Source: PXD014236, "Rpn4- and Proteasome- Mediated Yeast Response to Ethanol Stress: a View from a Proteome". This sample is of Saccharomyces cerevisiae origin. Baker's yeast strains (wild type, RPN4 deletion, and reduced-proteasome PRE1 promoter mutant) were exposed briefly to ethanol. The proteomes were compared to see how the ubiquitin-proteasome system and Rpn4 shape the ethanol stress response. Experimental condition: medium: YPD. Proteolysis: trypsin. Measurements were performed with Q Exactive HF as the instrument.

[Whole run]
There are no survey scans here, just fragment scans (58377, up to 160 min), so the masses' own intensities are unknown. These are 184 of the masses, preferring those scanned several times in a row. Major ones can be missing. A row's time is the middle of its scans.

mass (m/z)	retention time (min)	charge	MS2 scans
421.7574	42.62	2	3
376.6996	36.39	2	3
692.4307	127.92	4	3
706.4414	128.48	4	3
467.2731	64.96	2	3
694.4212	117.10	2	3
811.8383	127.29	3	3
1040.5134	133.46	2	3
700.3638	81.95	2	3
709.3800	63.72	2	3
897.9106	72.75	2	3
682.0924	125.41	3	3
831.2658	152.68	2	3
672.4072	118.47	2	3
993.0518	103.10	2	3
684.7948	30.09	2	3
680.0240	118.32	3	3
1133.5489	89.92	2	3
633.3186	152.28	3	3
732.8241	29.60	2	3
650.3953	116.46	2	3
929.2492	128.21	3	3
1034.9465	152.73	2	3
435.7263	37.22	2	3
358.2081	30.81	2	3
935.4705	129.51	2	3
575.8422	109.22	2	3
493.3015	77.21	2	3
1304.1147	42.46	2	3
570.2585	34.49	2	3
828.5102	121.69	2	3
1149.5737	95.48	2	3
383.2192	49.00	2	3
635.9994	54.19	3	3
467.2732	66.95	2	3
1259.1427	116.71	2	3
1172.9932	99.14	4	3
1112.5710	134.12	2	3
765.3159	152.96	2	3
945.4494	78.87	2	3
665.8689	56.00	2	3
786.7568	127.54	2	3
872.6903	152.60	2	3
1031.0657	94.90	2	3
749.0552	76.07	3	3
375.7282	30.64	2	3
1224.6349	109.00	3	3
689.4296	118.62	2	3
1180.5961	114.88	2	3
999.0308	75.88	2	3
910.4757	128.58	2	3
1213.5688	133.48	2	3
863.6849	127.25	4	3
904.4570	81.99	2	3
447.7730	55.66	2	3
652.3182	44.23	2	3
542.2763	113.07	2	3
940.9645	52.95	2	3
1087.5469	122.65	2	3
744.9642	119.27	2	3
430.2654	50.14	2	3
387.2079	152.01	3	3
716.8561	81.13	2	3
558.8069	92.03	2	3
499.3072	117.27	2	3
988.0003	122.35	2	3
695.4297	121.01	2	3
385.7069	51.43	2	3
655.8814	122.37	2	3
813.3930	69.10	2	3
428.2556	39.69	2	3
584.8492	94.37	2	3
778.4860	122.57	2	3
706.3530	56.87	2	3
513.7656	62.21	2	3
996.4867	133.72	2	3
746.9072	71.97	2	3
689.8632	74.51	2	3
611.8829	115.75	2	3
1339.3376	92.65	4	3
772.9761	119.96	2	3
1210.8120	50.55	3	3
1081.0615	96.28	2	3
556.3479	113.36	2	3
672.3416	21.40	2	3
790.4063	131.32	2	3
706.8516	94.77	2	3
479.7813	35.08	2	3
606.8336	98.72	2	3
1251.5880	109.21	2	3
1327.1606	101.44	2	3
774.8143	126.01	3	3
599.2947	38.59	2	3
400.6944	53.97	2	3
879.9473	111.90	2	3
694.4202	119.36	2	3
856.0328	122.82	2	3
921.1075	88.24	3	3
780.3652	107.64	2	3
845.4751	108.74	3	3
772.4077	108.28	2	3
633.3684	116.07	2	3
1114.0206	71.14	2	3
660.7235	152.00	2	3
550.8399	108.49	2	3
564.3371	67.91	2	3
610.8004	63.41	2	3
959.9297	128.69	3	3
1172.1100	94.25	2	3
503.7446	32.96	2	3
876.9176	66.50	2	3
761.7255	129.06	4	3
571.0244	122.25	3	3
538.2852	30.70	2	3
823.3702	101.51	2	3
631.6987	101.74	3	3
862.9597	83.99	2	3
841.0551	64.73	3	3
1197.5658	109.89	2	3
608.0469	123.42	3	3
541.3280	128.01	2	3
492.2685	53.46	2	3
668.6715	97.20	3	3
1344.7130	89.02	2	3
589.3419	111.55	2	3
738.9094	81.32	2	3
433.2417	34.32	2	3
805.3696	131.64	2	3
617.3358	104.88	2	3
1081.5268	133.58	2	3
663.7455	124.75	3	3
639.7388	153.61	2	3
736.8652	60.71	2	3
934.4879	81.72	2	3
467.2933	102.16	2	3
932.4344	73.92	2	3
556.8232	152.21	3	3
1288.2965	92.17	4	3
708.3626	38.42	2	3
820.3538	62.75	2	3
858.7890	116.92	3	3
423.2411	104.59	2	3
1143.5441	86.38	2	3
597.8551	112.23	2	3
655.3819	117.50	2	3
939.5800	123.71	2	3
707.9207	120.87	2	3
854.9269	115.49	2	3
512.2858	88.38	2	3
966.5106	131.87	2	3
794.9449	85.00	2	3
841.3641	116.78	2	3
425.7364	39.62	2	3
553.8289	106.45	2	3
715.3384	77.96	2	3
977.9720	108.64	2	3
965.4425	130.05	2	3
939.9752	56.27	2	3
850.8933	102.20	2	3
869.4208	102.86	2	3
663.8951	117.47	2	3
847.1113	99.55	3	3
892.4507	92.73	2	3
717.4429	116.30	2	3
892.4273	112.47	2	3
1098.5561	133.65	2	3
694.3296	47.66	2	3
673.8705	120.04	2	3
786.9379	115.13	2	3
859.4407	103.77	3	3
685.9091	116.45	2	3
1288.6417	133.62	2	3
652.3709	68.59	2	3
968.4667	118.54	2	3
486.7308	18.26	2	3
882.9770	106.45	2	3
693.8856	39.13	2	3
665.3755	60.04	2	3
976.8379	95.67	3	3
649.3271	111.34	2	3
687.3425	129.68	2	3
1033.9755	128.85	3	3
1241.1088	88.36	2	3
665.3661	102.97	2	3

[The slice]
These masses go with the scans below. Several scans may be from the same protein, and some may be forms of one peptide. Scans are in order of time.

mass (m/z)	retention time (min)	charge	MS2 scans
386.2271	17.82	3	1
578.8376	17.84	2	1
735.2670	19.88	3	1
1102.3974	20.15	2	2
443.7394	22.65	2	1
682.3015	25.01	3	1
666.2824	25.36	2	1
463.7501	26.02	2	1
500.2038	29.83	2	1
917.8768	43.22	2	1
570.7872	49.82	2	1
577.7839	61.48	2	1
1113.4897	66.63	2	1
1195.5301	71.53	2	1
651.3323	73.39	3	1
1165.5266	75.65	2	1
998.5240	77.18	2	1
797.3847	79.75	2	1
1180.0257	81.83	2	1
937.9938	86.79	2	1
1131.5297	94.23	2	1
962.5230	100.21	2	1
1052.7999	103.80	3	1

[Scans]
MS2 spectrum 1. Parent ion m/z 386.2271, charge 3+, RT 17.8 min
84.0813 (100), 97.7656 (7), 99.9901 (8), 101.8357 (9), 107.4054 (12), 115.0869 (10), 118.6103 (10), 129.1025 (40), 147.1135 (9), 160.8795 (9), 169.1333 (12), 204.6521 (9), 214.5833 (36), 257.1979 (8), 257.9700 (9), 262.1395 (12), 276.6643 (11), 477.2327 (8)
Fragment matches:
147.11 → y1+
262.14 → y2+
477.23 → y4+
257.20 → b2+
129.10 → b2++
84.08 → immonium K-NH3
Suggested sequence: KKPVLNSQDK (strong)

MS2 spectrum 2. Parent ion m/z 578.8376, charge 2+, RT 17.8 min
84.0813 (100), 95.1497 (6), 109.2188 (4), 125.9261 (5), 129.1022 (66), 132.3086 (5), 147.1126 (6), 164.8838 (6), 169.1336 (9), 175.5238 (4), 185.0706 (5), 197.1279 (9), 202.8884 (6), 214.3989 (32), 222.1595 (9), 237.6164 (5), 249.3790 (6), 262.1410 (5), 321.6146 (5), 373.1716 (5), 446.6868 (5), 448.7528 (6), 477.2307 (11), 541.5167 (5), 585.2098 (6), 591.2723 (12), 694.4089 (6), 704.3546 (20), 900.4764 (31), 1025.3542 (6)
The same neutral mass as scan 1, in a different charge state and at about the same time. Shared peaks include that scan's y1+, y2+ and y4+.
Fragment matches:
147.11 → y1+
262.14 → y2+
477.23 → y4+
591.27 → y5+
704.35 → y6+
900.48 → y8+
129.10 → y1-H2O+
373.17 → y3-NH3+
84.08 → immonium K-NH3
Suggested sequence: KKPVLNSQDK (very strong)

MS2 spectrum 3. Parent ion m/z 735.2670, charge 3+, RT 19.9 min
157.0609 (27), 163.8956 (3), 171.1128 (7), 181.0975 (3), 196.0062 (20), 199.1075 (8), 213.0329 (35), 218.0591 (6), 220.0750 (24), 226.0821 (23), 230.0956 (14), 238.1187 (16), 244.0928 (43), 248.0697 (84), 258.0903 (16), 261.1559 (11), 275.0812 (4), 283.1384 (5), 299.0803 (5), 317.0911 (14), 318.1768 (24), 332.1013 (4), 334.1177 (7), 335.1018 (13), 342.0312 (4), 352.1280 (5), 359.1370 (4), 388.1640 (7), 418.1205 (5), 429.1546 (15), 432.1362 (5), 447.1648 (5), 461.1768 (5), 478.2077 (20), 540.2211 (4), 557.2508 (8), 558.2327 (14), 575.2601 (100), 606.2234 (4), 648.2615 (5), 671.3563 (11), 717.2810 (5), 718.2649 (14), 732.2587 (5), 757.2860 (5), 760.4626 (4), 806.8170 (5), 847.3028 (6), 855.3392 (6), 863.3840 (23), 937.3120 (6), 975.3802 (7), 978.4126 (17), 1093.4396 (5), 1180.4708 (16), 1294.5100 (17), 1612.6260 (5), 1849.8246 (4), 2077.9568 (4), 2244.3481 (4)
Fragment matches:
261.16 → y2+
318.18 → y3+
478.21 → y4+
575.26 → y5+
863.38 → y7+
978.41 → y8+
1093.44 → y9+
1180.47 → y10+
1294.51 → y11+
1612.63 → y14+
806.82 → y14++
855.34 → y15++
248.07 → b2+
335.10 → b3+
461.18 → y4-NH3+
558.23 → y5-NH3+
718.26 → y6-NH3+
317.09 → b3-H2O+
220.08 → a2+
171.11 → internal-PT-CO
181.10 → internal-PT-H2O
199.11 → internal-PT
218.06 → internal-GC[Carbamidomethyl]
230.10 → internal-C[Carbamidomethyl]P-CO
258.09 → internal-C[Carbamidomethyl]P
275.08 → internal-C[Carbamidomethyl]N
332.10 → internal-GC[Carbamidomethyl]N
359.14 → internal-C[Carbamidomethyl]PT
418.12 → internal-C[Carbamidomethyl]PC[Carbamidomethyl]
429.15 → internal-PC[Carbamidomethyl]GN
432.14 → internal-NSDD
Suggested sequence: SC[Carbamidomethyl]SC[Carbamidomethyl]PTGC[Carbamidomethyl]NSDDKC[Carbamidomethyl]PC[Carbamidomethyl]GNK (very strong)

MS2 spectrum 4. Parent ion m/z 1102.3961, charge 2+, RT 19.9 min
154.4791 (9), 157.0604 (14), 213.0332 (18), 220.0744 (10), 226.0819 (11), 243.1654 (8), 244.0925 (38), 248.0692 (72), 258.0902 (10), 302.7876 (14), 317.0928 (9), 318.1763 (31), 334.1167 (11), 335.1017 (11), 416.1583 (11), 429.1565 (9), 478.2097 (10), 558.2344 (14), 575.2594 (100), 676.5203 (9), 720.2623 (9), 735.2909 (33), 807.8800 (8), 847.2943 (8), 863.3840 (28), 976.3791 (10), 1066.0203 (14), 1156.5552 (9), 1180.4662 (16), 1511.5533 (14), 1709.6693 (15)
Same neutral mass as scan 3, at another charge and at about the same time. Recurring here: scan 3's b2+, b3+, y3+, y4+, y5+, y7+ and y10+.
Fragment matches:
318.18 → y3+
478.21 → y4+
575.26 → y5+
735.29 → y6+
863.38 → y7+
1180.47 → y10+
1511.55 → y13+
1709.67 → y15+
248.07 → b2+
335.10 → b3+
558.23 → y5-NH3+
317.09 → b3-H2O+
220.07 → a2+
258.09 → internal-C[Carbamidomethyl]P
416.16 → internal-C[Carbamidomethyl]PTG
429.16 → internal-PC[Carbamidomethyl]GN
Suggested sequence: SC[Carbamidomethyl]SC[Carbamidomethyl]PTGC[Carbamidomethyl]NSDDKC[Carbamidomethyl]PC[Carbamidomethyl]GNK (very strong)

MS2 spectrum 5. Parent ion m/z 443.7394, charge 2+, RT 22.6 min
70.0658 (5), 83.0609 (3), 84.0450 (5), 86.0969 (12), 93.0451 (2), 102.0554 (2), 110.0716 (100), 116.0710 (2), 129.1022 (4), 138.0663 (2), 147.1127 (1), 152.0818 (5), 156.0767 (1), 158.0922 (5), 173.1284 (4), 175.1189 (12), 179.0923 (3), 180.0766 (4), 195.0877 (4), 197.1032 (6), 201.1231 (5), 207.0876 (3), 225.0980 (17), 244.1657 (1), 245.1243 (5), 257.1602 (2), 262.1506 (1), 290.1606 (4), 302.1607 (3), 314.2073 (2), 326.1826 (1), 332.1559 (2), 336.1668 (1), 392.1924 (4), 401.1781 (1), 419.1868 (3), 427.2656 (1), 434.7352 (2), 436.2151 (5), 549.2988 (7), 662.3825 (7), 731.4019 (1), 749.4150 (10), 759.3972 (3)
Fragment matches:
175.12 → y1+
262.15 → y2+
436.22 → y4+
549.30 → y5+
662.38 → y6+
749.42 → y7+
225.10 → b2+
158.09 → y1-NH3+
245.12 → y2-NH3+
332.16 → y3-NH3+
419.19 → y4-NH3+
731.40 → y7-H2O+
207.09 → b2-H2O+
197.10 → a2+
434.74 → precursor-H2O++
173.13 → internal-SI-CO
201.12 → internal-SI
314.21 → internal-SIL
86.10 → immonium L/I
110.07 → immonium H
Suggested sequence: HSILSSSR (very strong)

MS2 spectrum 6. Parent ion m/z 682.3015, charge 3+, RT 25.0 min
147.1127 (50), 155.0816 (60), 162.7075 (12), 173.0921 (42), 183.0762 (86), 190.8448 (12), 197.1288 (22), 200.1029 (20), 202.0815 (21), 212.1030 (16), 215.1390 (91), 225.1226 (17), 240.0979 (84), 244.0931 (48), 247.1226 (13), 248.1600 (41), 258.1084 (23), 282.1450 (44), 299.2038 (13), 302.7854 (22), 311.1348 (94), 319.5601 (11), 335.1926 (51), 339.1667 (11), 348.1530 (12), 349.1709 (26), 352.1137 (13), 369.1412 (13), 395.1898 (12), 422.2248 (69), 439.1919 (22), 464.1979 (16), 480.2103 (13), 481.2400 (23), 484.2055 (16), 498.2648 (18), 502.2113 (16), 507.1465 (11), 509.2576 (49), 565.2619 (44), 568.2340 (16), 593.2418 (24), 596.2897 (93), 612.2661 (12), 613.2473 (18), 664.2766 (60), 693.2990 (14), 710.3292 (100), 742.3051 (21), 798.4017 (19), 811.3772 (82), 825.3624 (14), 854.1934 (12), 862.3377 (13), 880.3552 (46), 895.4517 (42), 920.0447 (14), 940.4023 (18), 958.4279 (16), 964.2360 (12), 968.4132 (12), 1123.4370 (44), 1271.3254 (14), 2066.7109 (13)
Fragment matches:
147.11 → y1+
248.16 → y2+
335.19 → y3+
422.22 → y4+
509.26 → y5+
596.29 → y6+
710.33 → y7+
811.38 → y8+
693.30 → y7-NH3+
593.24 → y11-NH3++
183.08 → b2-H2O+
311.13 → b3-H2O+
439.19 → b4-H2O+
568.23 → b5-H2O+
940.40 → b8-H2O+
173.09 → a2+
200.10 → internal-AQ
202.08 → internal-NS
240.10 → internal-QE-H2O
258.11 → internal-QE
502.21 → internal-EKED
Suggested sequence: EAQQEKEDEFTNSSSSTK (very strong)

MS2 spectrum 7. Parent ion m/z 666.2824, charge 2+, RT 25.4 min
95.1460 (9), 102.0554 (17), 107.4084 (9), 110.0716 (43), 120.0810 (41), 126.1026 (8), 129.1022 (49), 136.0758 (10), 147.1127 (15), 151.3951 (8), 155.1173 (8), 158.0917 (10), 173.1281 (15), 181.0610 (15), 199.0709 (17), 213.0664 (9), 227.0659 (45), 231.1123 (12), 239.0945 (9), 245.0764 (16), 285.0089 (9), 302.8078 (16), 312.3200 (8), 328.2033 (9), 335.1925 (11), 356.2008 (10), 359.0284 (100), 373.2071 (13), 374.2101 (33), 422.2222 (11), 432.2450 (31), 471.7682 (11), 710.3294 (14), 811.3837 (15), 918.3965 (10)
Relative to scan 6, the neutral mass is about 713.33 Da lighter. Shared peaks include scan 6's y1+, y3+, y4+, y7+ and y8+.
Fragment matches:
147.11 → y1+
335.19 → y3+
422.22 → y4+
710.33 → y7+
811.38 → y8+
245.08 → b2+
129.10 → y1-H2O+
227.07 → b2-H2O+
102.06 → a1+
120.08 → immonium F
Suggested sequence: EDEFTNSSSSTK (very strong)

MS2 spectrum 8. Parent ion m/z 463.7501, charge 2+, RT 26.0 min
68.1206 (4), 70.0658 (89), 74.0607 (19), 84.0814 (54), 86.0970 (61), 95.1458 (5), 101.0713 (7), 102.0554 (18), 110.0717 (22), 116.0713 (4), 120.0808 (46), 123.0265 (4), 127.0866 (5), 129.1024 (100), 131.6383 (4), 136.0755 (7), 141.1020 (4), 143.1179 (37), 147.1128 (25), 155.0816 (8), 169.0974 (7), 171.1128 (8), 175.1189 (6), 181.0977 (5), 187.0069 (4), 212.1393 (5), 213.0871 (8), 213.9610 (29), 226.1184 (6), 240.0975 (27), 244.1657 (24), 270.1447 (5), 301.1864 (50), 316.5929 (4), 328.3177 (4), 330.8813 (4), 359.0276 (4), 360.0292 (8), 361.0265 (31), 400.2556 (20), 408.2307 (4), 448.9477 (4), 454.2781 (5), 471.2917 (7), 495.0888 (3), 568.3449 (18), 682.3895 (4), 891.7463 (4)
Fragment matches:
147.11 → y1+
244.17 → y2+
301.19 → y3+
400.26 → y4+
471.29 → y5+
568.34 → y6+
129.10 → y1-H2O+
240.10 → b2-H2O+
102.06 → a1+
270.14 → internal-TPA
70.07 → immonium P
74.06 → immonium T
84.08 → immonium K-NH3
101.07 → immonium Q
Suggested sequence: EQTPAVGPK (strong)

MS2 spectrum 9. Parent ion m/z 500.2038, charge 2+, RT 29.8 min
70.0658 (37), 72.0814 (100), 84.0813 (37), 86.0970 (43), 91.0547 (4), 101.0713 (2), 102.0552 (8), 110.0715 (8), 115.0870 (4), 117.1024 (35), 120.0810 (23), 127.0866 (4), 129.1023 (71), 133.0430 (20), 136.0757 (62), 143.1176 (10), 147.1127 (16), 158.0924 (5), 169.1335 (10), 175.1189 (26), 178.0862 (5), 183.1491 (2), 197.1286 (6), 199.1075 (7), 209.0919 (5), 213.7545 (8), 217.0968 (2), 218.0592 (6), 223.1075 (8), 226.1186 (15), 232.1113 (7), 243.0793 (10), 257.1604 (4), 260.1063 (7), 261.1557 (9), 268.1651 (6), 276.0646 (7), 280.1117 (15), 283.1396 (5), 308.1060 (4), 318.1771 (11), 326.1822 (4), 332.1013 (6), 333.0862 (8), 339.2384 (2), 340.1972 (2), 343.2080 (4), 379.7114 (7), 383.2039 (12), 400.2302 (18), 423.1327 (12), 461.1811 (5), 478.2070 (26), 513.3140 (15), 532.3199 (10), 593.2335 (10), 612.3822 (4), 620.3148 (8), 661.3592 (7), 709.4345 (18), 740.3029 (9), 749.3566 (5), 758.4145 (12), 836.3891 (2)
Fragment matches:
147.11 → y1+
261.16 → y2+
318.18 → y3+
478.21 → y4+
593.23 → y5+
740.30 → y6+
260.11 → b2+
129.10 → y1-H2O+
461.18 → y4-NH3+
232.11 → a2+
332.10 → internal-C[Carbamidomethyl]GN
333.09 → internal-DC[Carbamidomethyl]G
423.13 → internal-C[Carbamidomethyl]FD
72.08 → immonium V
84.08 → immonium K-NH3
120.08 → immonium F
133.04 → immonium C(cam)
Suggested sequence: VC[Carbamidomethyl]FDC[Carbamidomethyl]GNK (very strong)

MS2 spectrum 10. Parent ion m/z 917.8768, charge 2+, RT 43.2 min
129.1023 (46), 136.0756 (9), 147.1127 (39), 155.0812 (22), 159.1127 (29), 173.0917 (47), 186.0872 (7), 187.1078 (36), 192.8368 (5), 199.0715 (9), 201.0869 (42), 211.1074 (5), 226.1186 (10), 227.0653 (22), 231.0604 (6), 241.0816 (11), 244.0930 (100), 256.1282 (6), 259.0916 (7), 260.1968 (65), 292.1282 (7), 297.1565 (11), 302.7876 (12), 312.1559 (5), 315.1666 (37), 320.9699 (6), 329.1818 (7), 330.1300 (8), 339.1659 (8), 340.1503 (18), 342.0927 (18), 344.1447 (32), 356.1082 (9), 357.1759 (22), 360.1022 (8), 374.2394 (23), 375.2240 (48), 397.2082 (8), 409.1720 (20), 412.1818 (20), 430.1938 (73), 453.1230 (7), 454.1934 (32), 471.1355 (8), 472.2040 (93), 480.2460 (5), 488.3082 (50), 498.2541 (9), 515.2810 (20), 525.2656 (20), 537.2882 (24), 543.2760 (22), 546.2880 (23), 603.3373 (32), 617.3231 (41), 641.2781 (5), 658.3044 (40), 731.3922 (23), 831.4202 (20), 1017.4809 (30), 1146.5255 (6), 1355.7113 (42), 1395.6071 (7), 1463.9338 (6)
Fragment matches:
147.11 → y1+
374.24 → y3+
546.29 → y5+
617.32 → y6+
831.42 → y8+
1017.48 → y10+
1146.53 → y11+
201.09 → b2+
330.13 → b3+
129.10 → y1-H2O+
173.09 → a2+
Suggested sequence: AEEDDEEGEVDAGDLNK (very strong)

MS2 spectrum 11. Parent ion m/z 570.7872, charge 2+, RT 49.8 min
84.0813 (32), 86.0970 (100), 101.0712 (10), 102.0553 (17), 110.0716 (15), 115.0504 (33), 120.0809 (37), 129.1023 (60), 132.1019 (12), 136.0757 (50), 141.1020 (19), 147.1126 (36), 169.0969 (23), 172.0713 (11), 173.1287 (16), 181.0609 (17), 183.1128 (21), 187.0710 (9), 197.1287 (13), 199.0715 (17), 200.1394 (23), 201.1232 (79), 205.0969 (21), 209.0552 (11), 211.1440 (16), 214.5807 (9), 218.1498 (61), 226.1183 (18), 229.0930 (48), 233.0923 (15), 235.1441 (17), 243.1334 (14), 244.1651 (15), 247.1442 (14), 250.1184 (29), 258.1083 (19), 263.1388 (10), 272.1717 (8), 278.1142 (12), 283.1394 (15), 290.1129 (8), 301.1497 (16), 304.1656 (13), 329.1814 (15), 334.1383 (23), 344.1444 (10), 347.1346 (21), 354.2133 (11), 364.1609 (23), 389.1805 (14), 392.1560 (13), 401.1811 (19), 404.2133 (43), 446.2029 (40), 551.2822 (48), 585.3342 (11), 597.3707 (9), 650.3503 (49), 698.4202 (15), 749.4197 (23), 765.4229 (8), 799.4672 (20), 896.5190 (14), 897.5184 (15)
Fragment matches:
147.11 → y1+
218.15 → y2+
404.21 → y4+
551.28 → y5+
650.35 → y6+
749.42 → y7+
115.05 → b2+
229.09 → b3+
392.16 → b4+
129.10 → y1-H2O+
200.14 → y2-H2O+
201.12 → y2-NH3+
329.18 → y3-H2O+
364.16 → a4+
258.11 → internal-GEA
304.17 → internal-VFG
334.14 → internal-FGE
84.08 → immonium K-NH3
102.06 → immonium E
120.08 → immonium F
136.08 → immonium Y
Suggested sequence: GGNYVVFGEAK (very strong)

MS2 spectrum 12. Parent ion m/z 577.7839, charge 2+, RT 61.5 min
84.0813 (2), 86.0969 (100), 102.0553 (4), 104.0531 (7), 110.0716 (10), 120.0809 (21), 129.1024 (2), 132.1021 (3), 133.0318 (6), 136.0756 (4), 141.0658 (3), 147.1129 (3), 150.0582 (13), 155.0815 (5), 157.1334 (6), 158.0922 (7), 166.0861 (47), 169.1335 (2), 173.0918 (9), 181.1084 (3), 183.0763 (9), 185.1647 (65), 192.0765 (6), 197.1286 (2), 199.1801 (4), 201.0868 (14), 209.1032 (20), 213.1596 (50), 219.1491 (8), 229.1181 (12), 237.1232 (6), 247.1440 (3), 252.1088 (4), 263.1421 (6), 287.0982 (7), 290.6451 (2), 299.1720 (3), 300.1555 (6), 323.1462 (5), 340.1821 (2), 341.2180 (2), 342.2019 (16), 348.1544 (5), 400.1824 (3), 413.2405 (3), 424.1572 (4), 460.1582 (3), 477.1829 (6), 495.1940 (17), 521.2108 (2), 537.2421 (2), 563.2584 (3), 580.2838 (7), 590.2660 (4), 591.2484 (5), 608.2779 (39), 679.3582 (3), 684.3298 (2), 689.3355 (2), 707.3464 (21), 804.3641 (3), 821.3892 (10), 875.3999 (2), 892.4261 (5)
Fragment matches:
150.06 → y1+
263.14 → y2+
209.10 → b2+
323.15 → b3+
495.19 → b5+
608.28 → b6+
707.35 → b7+
821.39 → b8+
892.43 → b9+
477.18 → b5-H2O+
590.27 → b6-H2O+
591.25 → b6-NH3+
689.34 → b7-H2O+
804.36 → b8-NH3+
875.40 → b9-NH3+
181.11 → a2+
580.28 → a6+
185.16 → internal-LV-CO
213.16 → internal-LV
229.12 → internal-DL
252.11 → internal-HN
287.10 → internal-NGD
299.17 → internal-NAI
400.18 → internal-NGDL
424.16 → internal-HNGD
86.10 → immonium L/I
104.05 → immonium M
110.07 → immonium H
Suggested sequence: AHNGDLVNAIM (very strong)

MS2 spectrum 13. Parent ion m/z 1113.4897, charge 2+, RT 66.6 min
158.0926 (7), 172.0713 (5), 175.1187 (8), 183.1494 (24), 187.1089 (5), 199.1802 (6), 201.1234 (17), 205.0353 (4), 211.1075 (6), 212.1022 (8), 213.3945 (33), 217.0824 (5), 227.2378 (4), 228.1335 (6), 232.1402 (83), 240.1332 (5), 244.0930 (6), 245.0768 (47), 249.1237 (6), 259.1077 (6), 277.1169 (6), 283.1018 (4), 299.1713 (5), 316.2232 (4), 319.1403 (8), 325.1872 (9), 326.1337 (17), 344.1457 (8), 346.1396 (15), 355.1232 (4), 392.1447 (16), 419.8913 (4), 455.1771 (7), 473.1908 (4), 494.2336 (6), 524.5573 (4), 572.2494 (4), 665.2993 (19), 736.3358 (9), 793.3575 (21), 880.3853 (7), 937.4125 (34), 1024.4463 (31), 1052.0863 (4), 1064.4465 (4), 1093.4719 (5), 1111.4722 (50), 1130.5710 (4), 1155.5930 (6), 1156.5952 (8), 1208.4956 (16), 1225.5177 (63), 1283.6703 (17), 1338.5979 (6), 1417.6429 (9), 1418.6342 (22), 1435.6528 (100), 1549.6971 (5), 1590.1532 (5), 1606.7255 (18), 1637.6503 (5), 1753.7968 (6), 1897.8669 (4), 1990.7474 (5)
Fragment matches:
175.12 → y1+
232.14 → y2+
494.23 → y4+
665.30 → y6+
736.34 → y7+
793.36 → y8+
880.39 → y9+
937.41 → y10+
1024.45 → y11+
1111.47 → y12+
1225.52 → y13+
1338.60 → y14+
1435.65 → y15+
1549.70 → y16+
1606.73 → y17+
1753.80 → y18+
344.15 → b3+
473.19 → b4+
158.09 → y1-NH3+
1093.47 → y12-H2O+
1208.50 → y13-NH3+
1417.64 → y15-H2O+
1418.63 → y15-NH3+
211.11 → b2-H2O+
326.13 → b3-H2O+
455.18 → b4-H2O+
201.12 → a2+
172.07 → internal-GN
212.10 → internal-NP
217.08 → internal-DE-CO
228.13 → internal-IN
245.08 → internal-DE
249.12 → internal-EF-CO
259.11 → internal-EF-H2O
277.12 → internal-EF
319.14 → internal-FGN
325.19 → internal-NPI
392.14 → internal-DEF
Suggested sequence: EVDEFGNPINSSGSGAGNFDGR (very strong)

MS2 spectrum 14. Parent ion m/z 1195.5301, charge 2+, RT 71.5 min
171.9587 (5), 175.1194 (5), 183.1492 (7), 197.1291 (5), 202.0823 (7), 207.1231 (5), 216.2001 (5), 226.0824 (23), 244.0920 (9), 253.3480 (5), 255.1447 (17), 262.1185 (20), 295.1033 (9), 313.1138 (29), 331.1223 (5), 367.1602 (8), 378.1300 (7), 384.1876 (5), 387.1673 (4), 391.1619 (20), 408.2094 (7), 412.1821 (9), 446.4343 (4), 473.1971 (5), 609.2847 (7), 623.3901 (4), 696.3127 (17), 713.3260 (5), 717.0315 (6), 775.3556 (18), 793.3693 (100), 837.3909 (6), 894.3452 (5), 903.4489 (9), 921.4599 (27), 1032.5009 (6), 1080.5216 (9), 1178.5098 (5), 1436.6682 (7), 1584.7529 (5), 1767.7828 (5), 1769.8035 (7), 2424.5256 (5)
Fragment matches:
408.21 → y4+
609.28 → y6+
696.31 → y7+
793.37 → y8+
921.46 → y9+
1436.67 → y13+
244.09 → b2+
331.12 → b3+
775.36 → y8-H2O+
903.45 → y9-H2O+
1032.50 → y10-NH3+
226.08 → b2-H2O+
313.11 → b3-H2O+
412.18 → b4-H2O+
202.08 → internal-NS
378.13 → internal-DDF
473.20 → internal-PSSNS
Suggested sequence: ENSVDDFFSNWQKPSSNSSSK (strong)

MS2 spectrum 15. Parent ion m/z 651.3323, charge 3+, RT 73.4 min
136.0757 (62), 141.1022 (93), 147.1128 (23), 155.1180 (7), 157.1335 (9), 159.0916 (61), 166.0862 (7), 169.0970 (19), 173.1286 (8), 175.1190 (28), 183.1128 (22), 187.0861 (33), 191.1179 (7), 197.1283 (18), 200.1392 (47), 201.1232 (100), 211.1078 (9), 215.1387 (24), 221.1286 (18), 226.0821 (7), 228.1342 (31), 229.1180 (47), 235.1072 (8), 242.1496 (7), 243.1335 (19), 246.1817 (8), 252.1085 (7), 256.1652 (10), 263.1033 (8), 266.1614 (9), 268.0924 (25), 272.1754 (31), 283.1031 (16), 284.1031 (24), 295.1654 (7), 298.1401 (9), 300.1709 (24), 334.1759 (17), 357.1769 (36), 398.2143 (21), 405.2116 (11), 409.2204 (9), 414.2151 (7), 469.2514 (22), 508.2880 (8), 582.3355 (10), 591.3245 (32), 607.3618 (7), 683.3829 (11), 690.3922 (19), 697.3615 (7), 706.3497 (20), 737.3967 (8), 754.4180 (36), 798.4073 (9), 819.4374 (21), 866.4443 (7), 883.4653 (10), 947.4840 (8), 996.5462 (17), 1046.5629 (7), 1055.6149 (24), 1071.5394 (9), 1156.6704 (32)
Fragment matches:
147.11 → y1+
398.21 → y3+
469.25 → y4+
582.34 → y5+
683.38 → y6+
754.42 → y7+
883.47 → y8+
996.55 → y9+
300.17 → b2+
414.22 → b3+
266.16 → y2-H2O+
737.40 → y7-NH3+
866.44 → y8-NH3+
272.18 → a2+
357.18 → internal-NLE
159.09 → immonium W
Suggested sequence: IWNLENGELEATLANHK (very strong)

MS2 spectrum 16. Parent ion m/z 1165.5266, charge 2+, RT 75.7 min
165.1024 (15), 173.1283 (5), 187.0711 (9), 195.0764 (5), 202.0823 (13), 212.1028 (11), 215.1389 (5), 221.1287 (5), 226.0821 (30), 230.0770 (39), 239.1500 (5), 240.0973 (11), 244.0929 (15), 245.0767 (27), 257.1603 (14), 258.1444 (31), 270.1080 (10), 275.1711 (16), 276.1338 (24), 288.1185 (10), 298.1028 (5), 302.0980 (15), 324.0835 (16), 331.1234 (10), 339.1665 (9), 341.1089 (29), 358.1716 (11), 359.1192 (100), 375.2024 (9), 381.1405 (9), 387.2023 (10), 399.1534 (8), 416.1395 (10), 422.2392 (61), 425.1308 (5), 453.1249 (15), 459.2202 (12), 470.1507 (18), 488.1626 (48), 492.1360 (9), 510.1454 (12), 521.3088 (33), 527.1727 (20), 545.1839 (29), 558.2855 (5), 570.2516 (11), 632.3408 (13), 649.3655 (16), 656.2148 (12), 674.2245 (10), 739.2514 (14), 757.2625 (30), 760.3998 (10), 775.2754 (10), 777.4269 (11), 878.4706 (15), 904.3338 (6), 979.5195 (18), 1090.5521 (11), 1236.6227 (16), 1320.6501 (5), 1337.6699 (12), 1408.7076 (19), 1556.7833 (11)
Fragment matches:
275.17 → y2+
422.24 → y3+
521.31 → y4+
649.37 → y5+
777.43 → y6+
878.47 → y7+
979.52 → y8+
1236.62 → y10+
1337.67 → y11+
1408.71 → y12+
244.09 → b2+
359.12 → b3+
488.16 → b4+
545.18 → b5+
674.22 → b6+
775.28 → b7+
257.16 → y2-H2O+
258.14 → y2-NH3+
632.34 → y5-NH3+
760.40 → y6-NH3+
1090.55 → y9-NH3+
1320.65 → y11-NH3+
226.08 → b2-H2O+
341.11 → b3-H2O+
470.15 → b4-H2O+
527.17 → b5-H2O+
656.21 → b6-H2O+
757.26 → b7-H2O+
904.33 → b8-H2O+
331.12 → a3+
187.07 → internal-EG
202.08 → internal-ND-CO
230.08 → internal-ND
245.08 → internal-DE
270.11 → internal-GET-H2O
276.13 → internal-FQ
288.12 → internal-GET
302.10 → internal-DEG
358.17 → internal-TQQ
375.20 → internal-QVF
416.14 → internal-NDEG
459.22 → internal-QTTQ
Suggested sequence: [Acetyl]-SNDEGETFATEQTTQQVFQK (very strong)

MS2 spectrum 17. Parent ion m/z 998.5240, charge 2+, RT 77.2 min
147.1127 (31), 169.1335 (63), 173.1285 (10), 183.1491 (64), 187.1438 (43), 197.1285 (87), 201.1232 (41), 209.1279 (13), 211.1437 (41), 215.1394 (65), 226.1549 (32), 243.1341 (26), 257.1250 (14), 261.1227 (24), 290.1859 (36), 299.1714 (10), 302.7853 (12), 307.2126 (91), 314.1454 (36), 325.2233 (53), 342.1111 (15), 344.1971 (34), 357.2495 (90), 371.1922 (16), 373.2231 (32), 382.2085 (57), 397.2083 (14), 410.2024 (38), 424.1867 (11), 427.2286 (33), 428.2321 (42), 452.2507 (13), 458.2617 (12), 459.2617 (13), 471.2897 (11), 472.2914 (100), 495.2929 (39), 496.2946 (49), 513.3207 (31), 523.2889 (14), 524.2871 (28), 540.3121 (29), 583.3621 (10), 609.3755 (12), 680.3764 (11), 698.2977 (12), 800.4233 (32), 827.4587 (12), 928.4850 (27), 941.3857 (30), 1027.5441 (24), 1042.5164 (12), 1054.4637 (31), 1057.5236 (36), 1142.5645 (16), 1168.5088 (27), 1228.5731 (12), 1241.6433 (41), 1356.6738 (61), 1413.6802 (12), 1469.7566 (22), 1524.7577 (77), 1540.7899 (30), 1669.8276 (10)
Fragment matches:
147.11 → y1+
357.25 → y3+
471.29 → y4+
827.46 → y7+
1027.54 → y9+
1142.56 → y10+
1524.76 → y14+
226.15 → b2+
325.22 → b3+
472.29 → b4+
209.13 → b2-NH3+
307.21 → b3-H2O+
344.20 → internal-PVF
Suggested sequence: KPVFPGIDDAEENLNPLK (very strong)

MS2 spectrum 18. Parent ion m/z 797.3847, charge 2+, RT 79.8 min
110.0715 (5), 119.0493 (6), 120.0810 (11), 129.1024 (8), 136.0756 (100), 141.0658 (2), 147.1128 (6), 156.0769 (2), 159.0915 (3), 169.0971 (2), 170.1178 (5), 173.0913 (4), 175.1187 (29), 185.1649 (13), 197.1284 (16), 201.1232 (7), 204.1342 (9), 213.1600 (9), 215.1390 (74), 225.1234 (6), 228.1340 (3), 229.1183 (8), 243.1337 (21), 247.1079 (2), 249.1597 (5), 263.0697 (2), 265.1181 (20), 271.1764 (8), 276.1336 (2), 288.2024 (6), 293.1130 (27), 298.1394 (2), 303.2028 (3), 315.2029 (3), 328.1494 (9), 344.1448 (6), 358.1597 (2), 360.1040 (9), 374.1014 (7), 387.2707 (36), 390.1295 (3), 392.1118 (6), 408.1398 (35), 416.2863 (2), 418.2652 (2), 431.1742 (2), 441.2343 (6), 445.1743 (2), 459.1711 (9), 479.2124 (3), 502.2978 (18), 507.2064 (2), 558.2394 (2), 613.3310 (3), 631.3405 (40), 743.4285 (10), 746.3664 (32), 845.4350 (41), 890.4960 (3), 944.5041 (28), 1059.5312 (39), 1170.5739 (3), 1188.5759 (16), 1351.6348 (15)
Fragment matches:
175.12 → y1+
288.20 → y2+
387.27 → y3+
502.30 → y4+
631.34 → y5+
746.37 → y6+
845.44 → y7+
944.50 → y8+
1059.53 → y9+
1188.58 → y10+
1351.63 → y11+
243.13 → b2+
271.18 → y2-NH3+
613.33 → y5-H2O+
225.12 → b2-H2O+
215.14 → a2+
185.16 → internal-VL-CO
213.16 → internal-VL
265.12 → internal-YE-CO
293.11 → internal-YE
344.14 → internal-EDV
360.10 → internal-DED
390.13 → internal-YED-H2O
408.14 → internal-YED
459.17 → internal-VDED
507.21 → internal-YEDV
136.08 → immonium Y
Suggested sequence: EIYEDVVDEDVLR (very strong)

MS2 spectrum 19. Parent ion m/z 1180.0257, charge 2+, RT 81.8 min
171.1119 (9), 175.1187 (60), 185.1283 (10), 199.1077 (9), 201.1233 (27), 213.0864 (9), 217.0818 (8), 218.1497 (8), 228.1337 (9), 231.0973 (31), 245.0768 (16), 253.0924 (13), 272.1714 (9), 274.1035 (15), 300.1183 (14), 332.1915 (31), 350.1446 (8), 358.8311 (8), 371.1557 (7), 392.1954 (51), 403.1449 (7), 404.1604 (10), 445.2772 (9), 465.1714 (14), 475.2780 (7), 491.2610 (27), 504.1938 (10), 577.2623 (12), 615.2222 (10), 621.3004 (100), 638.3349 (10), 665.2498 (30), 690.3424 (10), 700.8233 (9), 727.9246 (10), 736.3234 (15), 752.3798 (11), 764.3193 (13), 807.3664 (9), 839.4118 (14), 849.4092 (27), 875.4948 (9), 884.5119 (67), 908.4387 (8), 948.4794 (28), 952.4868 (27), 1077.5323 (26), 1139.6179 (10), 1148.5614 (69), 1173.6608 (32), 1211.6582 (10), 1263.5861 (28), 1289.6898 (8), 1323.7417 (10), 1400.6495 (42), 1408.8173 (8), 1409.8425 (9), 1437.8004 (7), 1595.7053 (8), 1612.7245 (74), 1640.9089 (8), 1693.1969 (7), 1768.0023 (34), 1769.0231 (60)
Fragment matches:
175.12 → y1+
621.30 → y5+
736.32 → y6+
849.41 → y7+
948.48 → y8+
1077.53 → y9+
1148.56 → y10+
1263.59 → y11+
1400.65 → y12+
700.82 → y12++
1612.72 → y14+
231.10 → b2+
504.19 → b5+
404.16 → y3-NH3+
1595.71 → y14-NH3+
213.09 → b2-H2O+
300.12 → b3-H2O+
371.16 → b4-H2O+
615.22 → b6-H2O+
201.12 → internal-SI
217.08 → internal-ES
245.08 → internal-DE
253.09 → internal-DH
274.10 → internal-SAD
350.14 → internal-PDH
403.14 → internal-ESAD
465.17 → internal-PDHD
665.25 → internal-PDHDAE
Suggested sequence: TESADELPDHDAEVLDSIMDR selected as M+1 (very strong)

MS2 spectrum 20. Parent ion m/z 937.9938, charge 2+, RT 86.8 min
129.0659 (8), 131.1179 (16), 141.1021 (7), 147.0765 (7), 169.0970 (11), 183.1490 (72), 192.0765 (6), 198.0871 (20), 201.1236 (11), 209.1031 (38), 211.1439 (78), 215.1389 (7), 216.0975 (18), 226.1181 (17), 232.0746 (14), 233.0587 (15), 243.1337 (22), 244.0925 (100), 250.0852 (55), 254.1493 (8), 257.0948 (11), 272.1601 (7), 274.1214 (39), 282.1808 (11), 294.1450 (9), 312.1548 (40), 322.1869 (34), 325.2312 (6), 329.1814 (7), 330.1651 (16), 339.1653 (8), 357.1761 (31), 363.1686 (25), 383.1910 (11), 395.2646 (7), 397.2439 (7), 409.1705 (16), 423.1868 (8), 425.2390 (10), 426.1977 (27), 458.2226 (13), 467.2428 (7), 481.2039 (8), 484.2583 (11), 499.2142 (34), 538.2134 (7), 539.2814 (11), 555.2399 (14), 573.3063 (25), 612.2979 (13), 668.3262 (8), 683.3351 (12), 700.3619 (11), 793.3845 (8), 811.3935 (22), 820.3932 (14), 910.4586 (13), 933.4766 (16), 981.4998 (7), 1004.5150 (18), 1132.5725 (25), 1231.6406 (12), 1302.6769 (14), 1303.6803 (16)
Fragment matches: no assignments
Suggested sequence: no peptide assigned

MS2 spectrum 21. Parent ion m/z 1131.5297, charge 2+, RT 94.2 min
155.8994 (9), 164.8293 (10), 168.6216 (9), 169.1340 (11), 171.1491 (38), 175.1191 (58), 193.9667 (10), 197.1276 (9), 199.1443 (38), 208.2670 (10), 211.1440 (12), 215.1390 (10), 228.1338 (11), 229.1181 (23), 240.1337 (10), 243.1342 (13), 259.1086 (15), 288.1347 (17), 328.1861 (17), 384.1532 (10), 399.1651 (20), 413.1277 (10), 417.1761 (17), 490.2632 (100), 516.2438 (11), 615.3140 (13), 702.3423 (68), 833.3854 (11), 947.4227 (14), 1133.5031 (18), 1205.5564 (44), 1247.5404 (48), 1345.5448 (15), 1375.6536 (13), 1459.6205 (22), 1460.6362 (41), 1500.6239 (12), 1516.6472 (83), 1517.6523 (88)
Fragment matches:
175.12 → y1+
490.26 → y4+
702.34 → y6+
833.39 → y7+
947.42 → y8+
1133.50 → y9+
1247.54 → y10+
1459.62 → y12+
1516.65 → y13+
199.14 → b2+
328.19 → b3+
1345.54 → y11-NH3+
615.31 → b6-H2O+
171.15 → a2+
197.13 → internal-TI-H2O
215.14 → internal-TI
229.12 → internal-VE
384.15 → internal-GPDN
1517.65 → y13+ isotope
Suggested sequence: VVEFGTIGPDNWNMPDSIDR (very strong)

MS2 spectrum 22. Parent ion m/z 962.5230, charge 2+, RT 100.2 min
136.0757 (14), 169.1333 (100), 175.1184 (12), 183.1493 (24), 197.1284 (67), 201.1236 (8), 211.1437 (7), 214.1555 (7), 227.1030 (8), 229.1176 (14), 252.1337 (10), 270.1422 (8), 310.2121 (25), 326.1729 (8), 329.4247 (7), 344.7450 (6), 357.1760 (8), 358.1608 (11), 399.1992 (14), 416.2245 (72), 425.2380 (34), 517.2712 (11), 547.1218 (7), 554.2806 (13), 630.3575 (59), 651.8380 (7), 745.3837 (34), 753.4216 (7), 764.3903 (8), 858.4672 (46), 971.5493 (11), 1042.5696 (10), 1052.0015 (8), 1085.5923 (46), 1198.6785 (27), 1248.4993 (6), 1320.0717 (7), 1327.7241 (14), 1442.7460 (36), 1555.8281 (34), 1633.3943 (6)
Fragment matches:
175.12 → y1+
416.22 → y4+
517.27 → y5+
630.36 → y6+
745.38 → y7+
858.47 → y8+
971.55 → y9+
1085.59 → y10+
1198.68 → y11+
1327.72 → y12+
1442.75 → y13+
1555.83 → y14+
270.14 → b3+
399.20 → y4-NH3+
252.13 → b3-H2O+
169.13 → internal-PV-CO
197.13 → internal-PV
201.12 → internal-LD-CO
229.12 → internal-LD
310.21 → internal-PVL
357.18 → internal-EIN
358.16 → internal-LDE
425.24 → internal-PVLD
554.28 → internal-PVLDE
Suggested sequence: ATPVLDEINIIDLTPGSR (very strong)

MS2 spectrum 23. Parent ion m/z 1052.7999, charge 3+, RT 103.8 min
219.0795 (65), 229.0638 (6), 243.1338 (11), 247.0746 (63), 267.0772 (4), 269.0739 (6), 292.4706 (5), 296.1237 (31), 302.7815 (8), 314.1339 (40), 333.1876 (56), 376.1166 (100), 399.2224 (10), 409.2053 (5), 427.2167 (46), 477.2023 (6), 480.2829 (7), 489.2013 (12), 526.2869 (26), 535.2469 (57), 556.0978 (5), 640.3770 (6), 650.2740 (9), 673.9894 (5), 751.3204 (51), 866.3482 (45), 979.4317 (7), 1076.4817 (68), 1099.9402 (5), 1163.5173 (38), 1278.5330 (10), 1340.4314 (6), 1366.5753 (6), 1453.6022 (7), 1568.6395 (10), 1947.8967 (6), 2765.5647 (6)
Fragment matches:
333.19 → y3+
535.25 → y5+
650.27 → y6+
751.32 → y7+
866.35 → y8+
979.43 → y9+
1076.48 → y10+
1163.52 → y11+
1278.53 → y12+
247.07 → b2+
376.12 → b3+
489.20 → b4+
229.06 → b2-H2O+
219.08 → a2+
243.13 → internal-EL
296.12 → internal-PSE-H2O
314.13 → internal-PSE
427.22 → internal-PSEL
526.29 → internal-PSELV
Suggested sequence: DMELYPSELVLNGQDSSDSPLDTDSDASR (strong)

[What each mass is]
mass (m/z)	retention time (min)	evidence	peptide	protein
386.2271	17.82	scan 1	KKPVLNSQDK	GLO3
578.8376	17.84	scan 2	KKPVLNSQDK	GLO3
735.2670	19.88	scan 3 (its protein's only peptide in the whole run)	SC[Carbamidomethyl]SC[Carbamidomethyl]PTGC[Carbamidomethyl]NSDDKC[Carbamidomethyl]PC[Carbamidomethyl]GNK	CUP1-1 (rests on one peptide)
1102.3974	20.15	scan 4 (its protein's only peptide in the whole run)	SC[Carbamidomethyl]SC[Carbamidomethyl]PTGC[Carbamidomethyl]NSDDKC[Carbamidomethyl]PC[Carbamidomethyl]GNK	CUP1-1 (rests on one peptide)
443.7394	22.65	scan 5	HSILSSSR	GLO3
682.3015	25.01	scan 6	EAQQEKEDEFTNSSSSTK	GLO3
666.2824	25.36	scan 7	EDEFTNSSSSTK	GLO3
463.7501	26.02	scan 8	EQTPAVGPK	BUD27
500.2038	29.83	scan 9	VC[Carbamidomethyl]FDC[Carbamidomethyl]GNK	GLO3
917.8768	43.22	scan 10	AEEDDEEGEVDAGDLNK	EGD2
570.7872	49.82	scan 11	GGNYVVFGEAK	EGD2
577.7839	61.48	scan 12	AHNGDLVNAIM	EGD2
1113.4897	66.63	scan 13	EVDEFGNPINSSGSGAGNFDGR	GLO3
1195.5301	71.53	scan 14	ENSVDDFFSNWQKPSSNSSSK	GLO3
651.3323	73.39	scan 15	IWNLENGELEATLANHK	UTP13
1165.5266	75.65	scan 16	[Acetyl]-SNDEGETFATEQTTQQVFQK	GLO3
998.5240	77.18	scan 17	KPVFPGIDDAEENLNPLK	NPL6
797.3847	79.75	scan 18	EIYEDVVDEDVLR	NPL6
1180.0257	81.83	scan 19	TESADELPDHDAEVLDSIMDR selected as M+1	KTR4
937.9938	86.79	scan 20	unknown	-
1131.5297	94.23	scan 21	VVEFGTIGPDNWNMPDSIDR	KTR4
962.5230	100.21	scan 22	ATPVLDEINIIDLTPGSR	UTP13
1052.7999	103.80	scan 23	DMELYPSELVLNGQDSSDSPLDTDSDASR	GLO3

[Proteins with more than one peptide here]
- Scans 1, 2, 5, 6, 7, 9, 13, 14, 16 and 23: 9 peptides of ADP-ribosylation factor GTPase-activating protein GLO3 (GLO3, P38682). These scans cover residues 2-21, 30-37, 135-163, 168-188, 224-233, 236-243, 268-285 and 431-452 of its 493 residues.
- Scans 10, 11 and 12: 3 peptides of Nascent polypeptide-associated complex subunit alpha (EGD2, P38879). These scans cover residues 60-70, 121-137 and 160-170 of its 174 residues.
- Scans 15 and 22: 2 peptides of U3 small nucleolar RNA-associated protein 13 (UTP13, Q05946). These scans cover residues 33-50 and 517-533 of its 817 residues.
- Scans 17 and 18: 2 peptides of Chromatin structure-remodeling complex subunit RSC7 (NPL6, P32832). These scans cover residues 102-119 and 408-420 of its 435 residues.
- Scans 19 and 21: 2 peptides of Probable mannosyltransferase KTR4 (KTR4, P38131). These scans cover residues 62-82 and 193-212 of its 464 residues.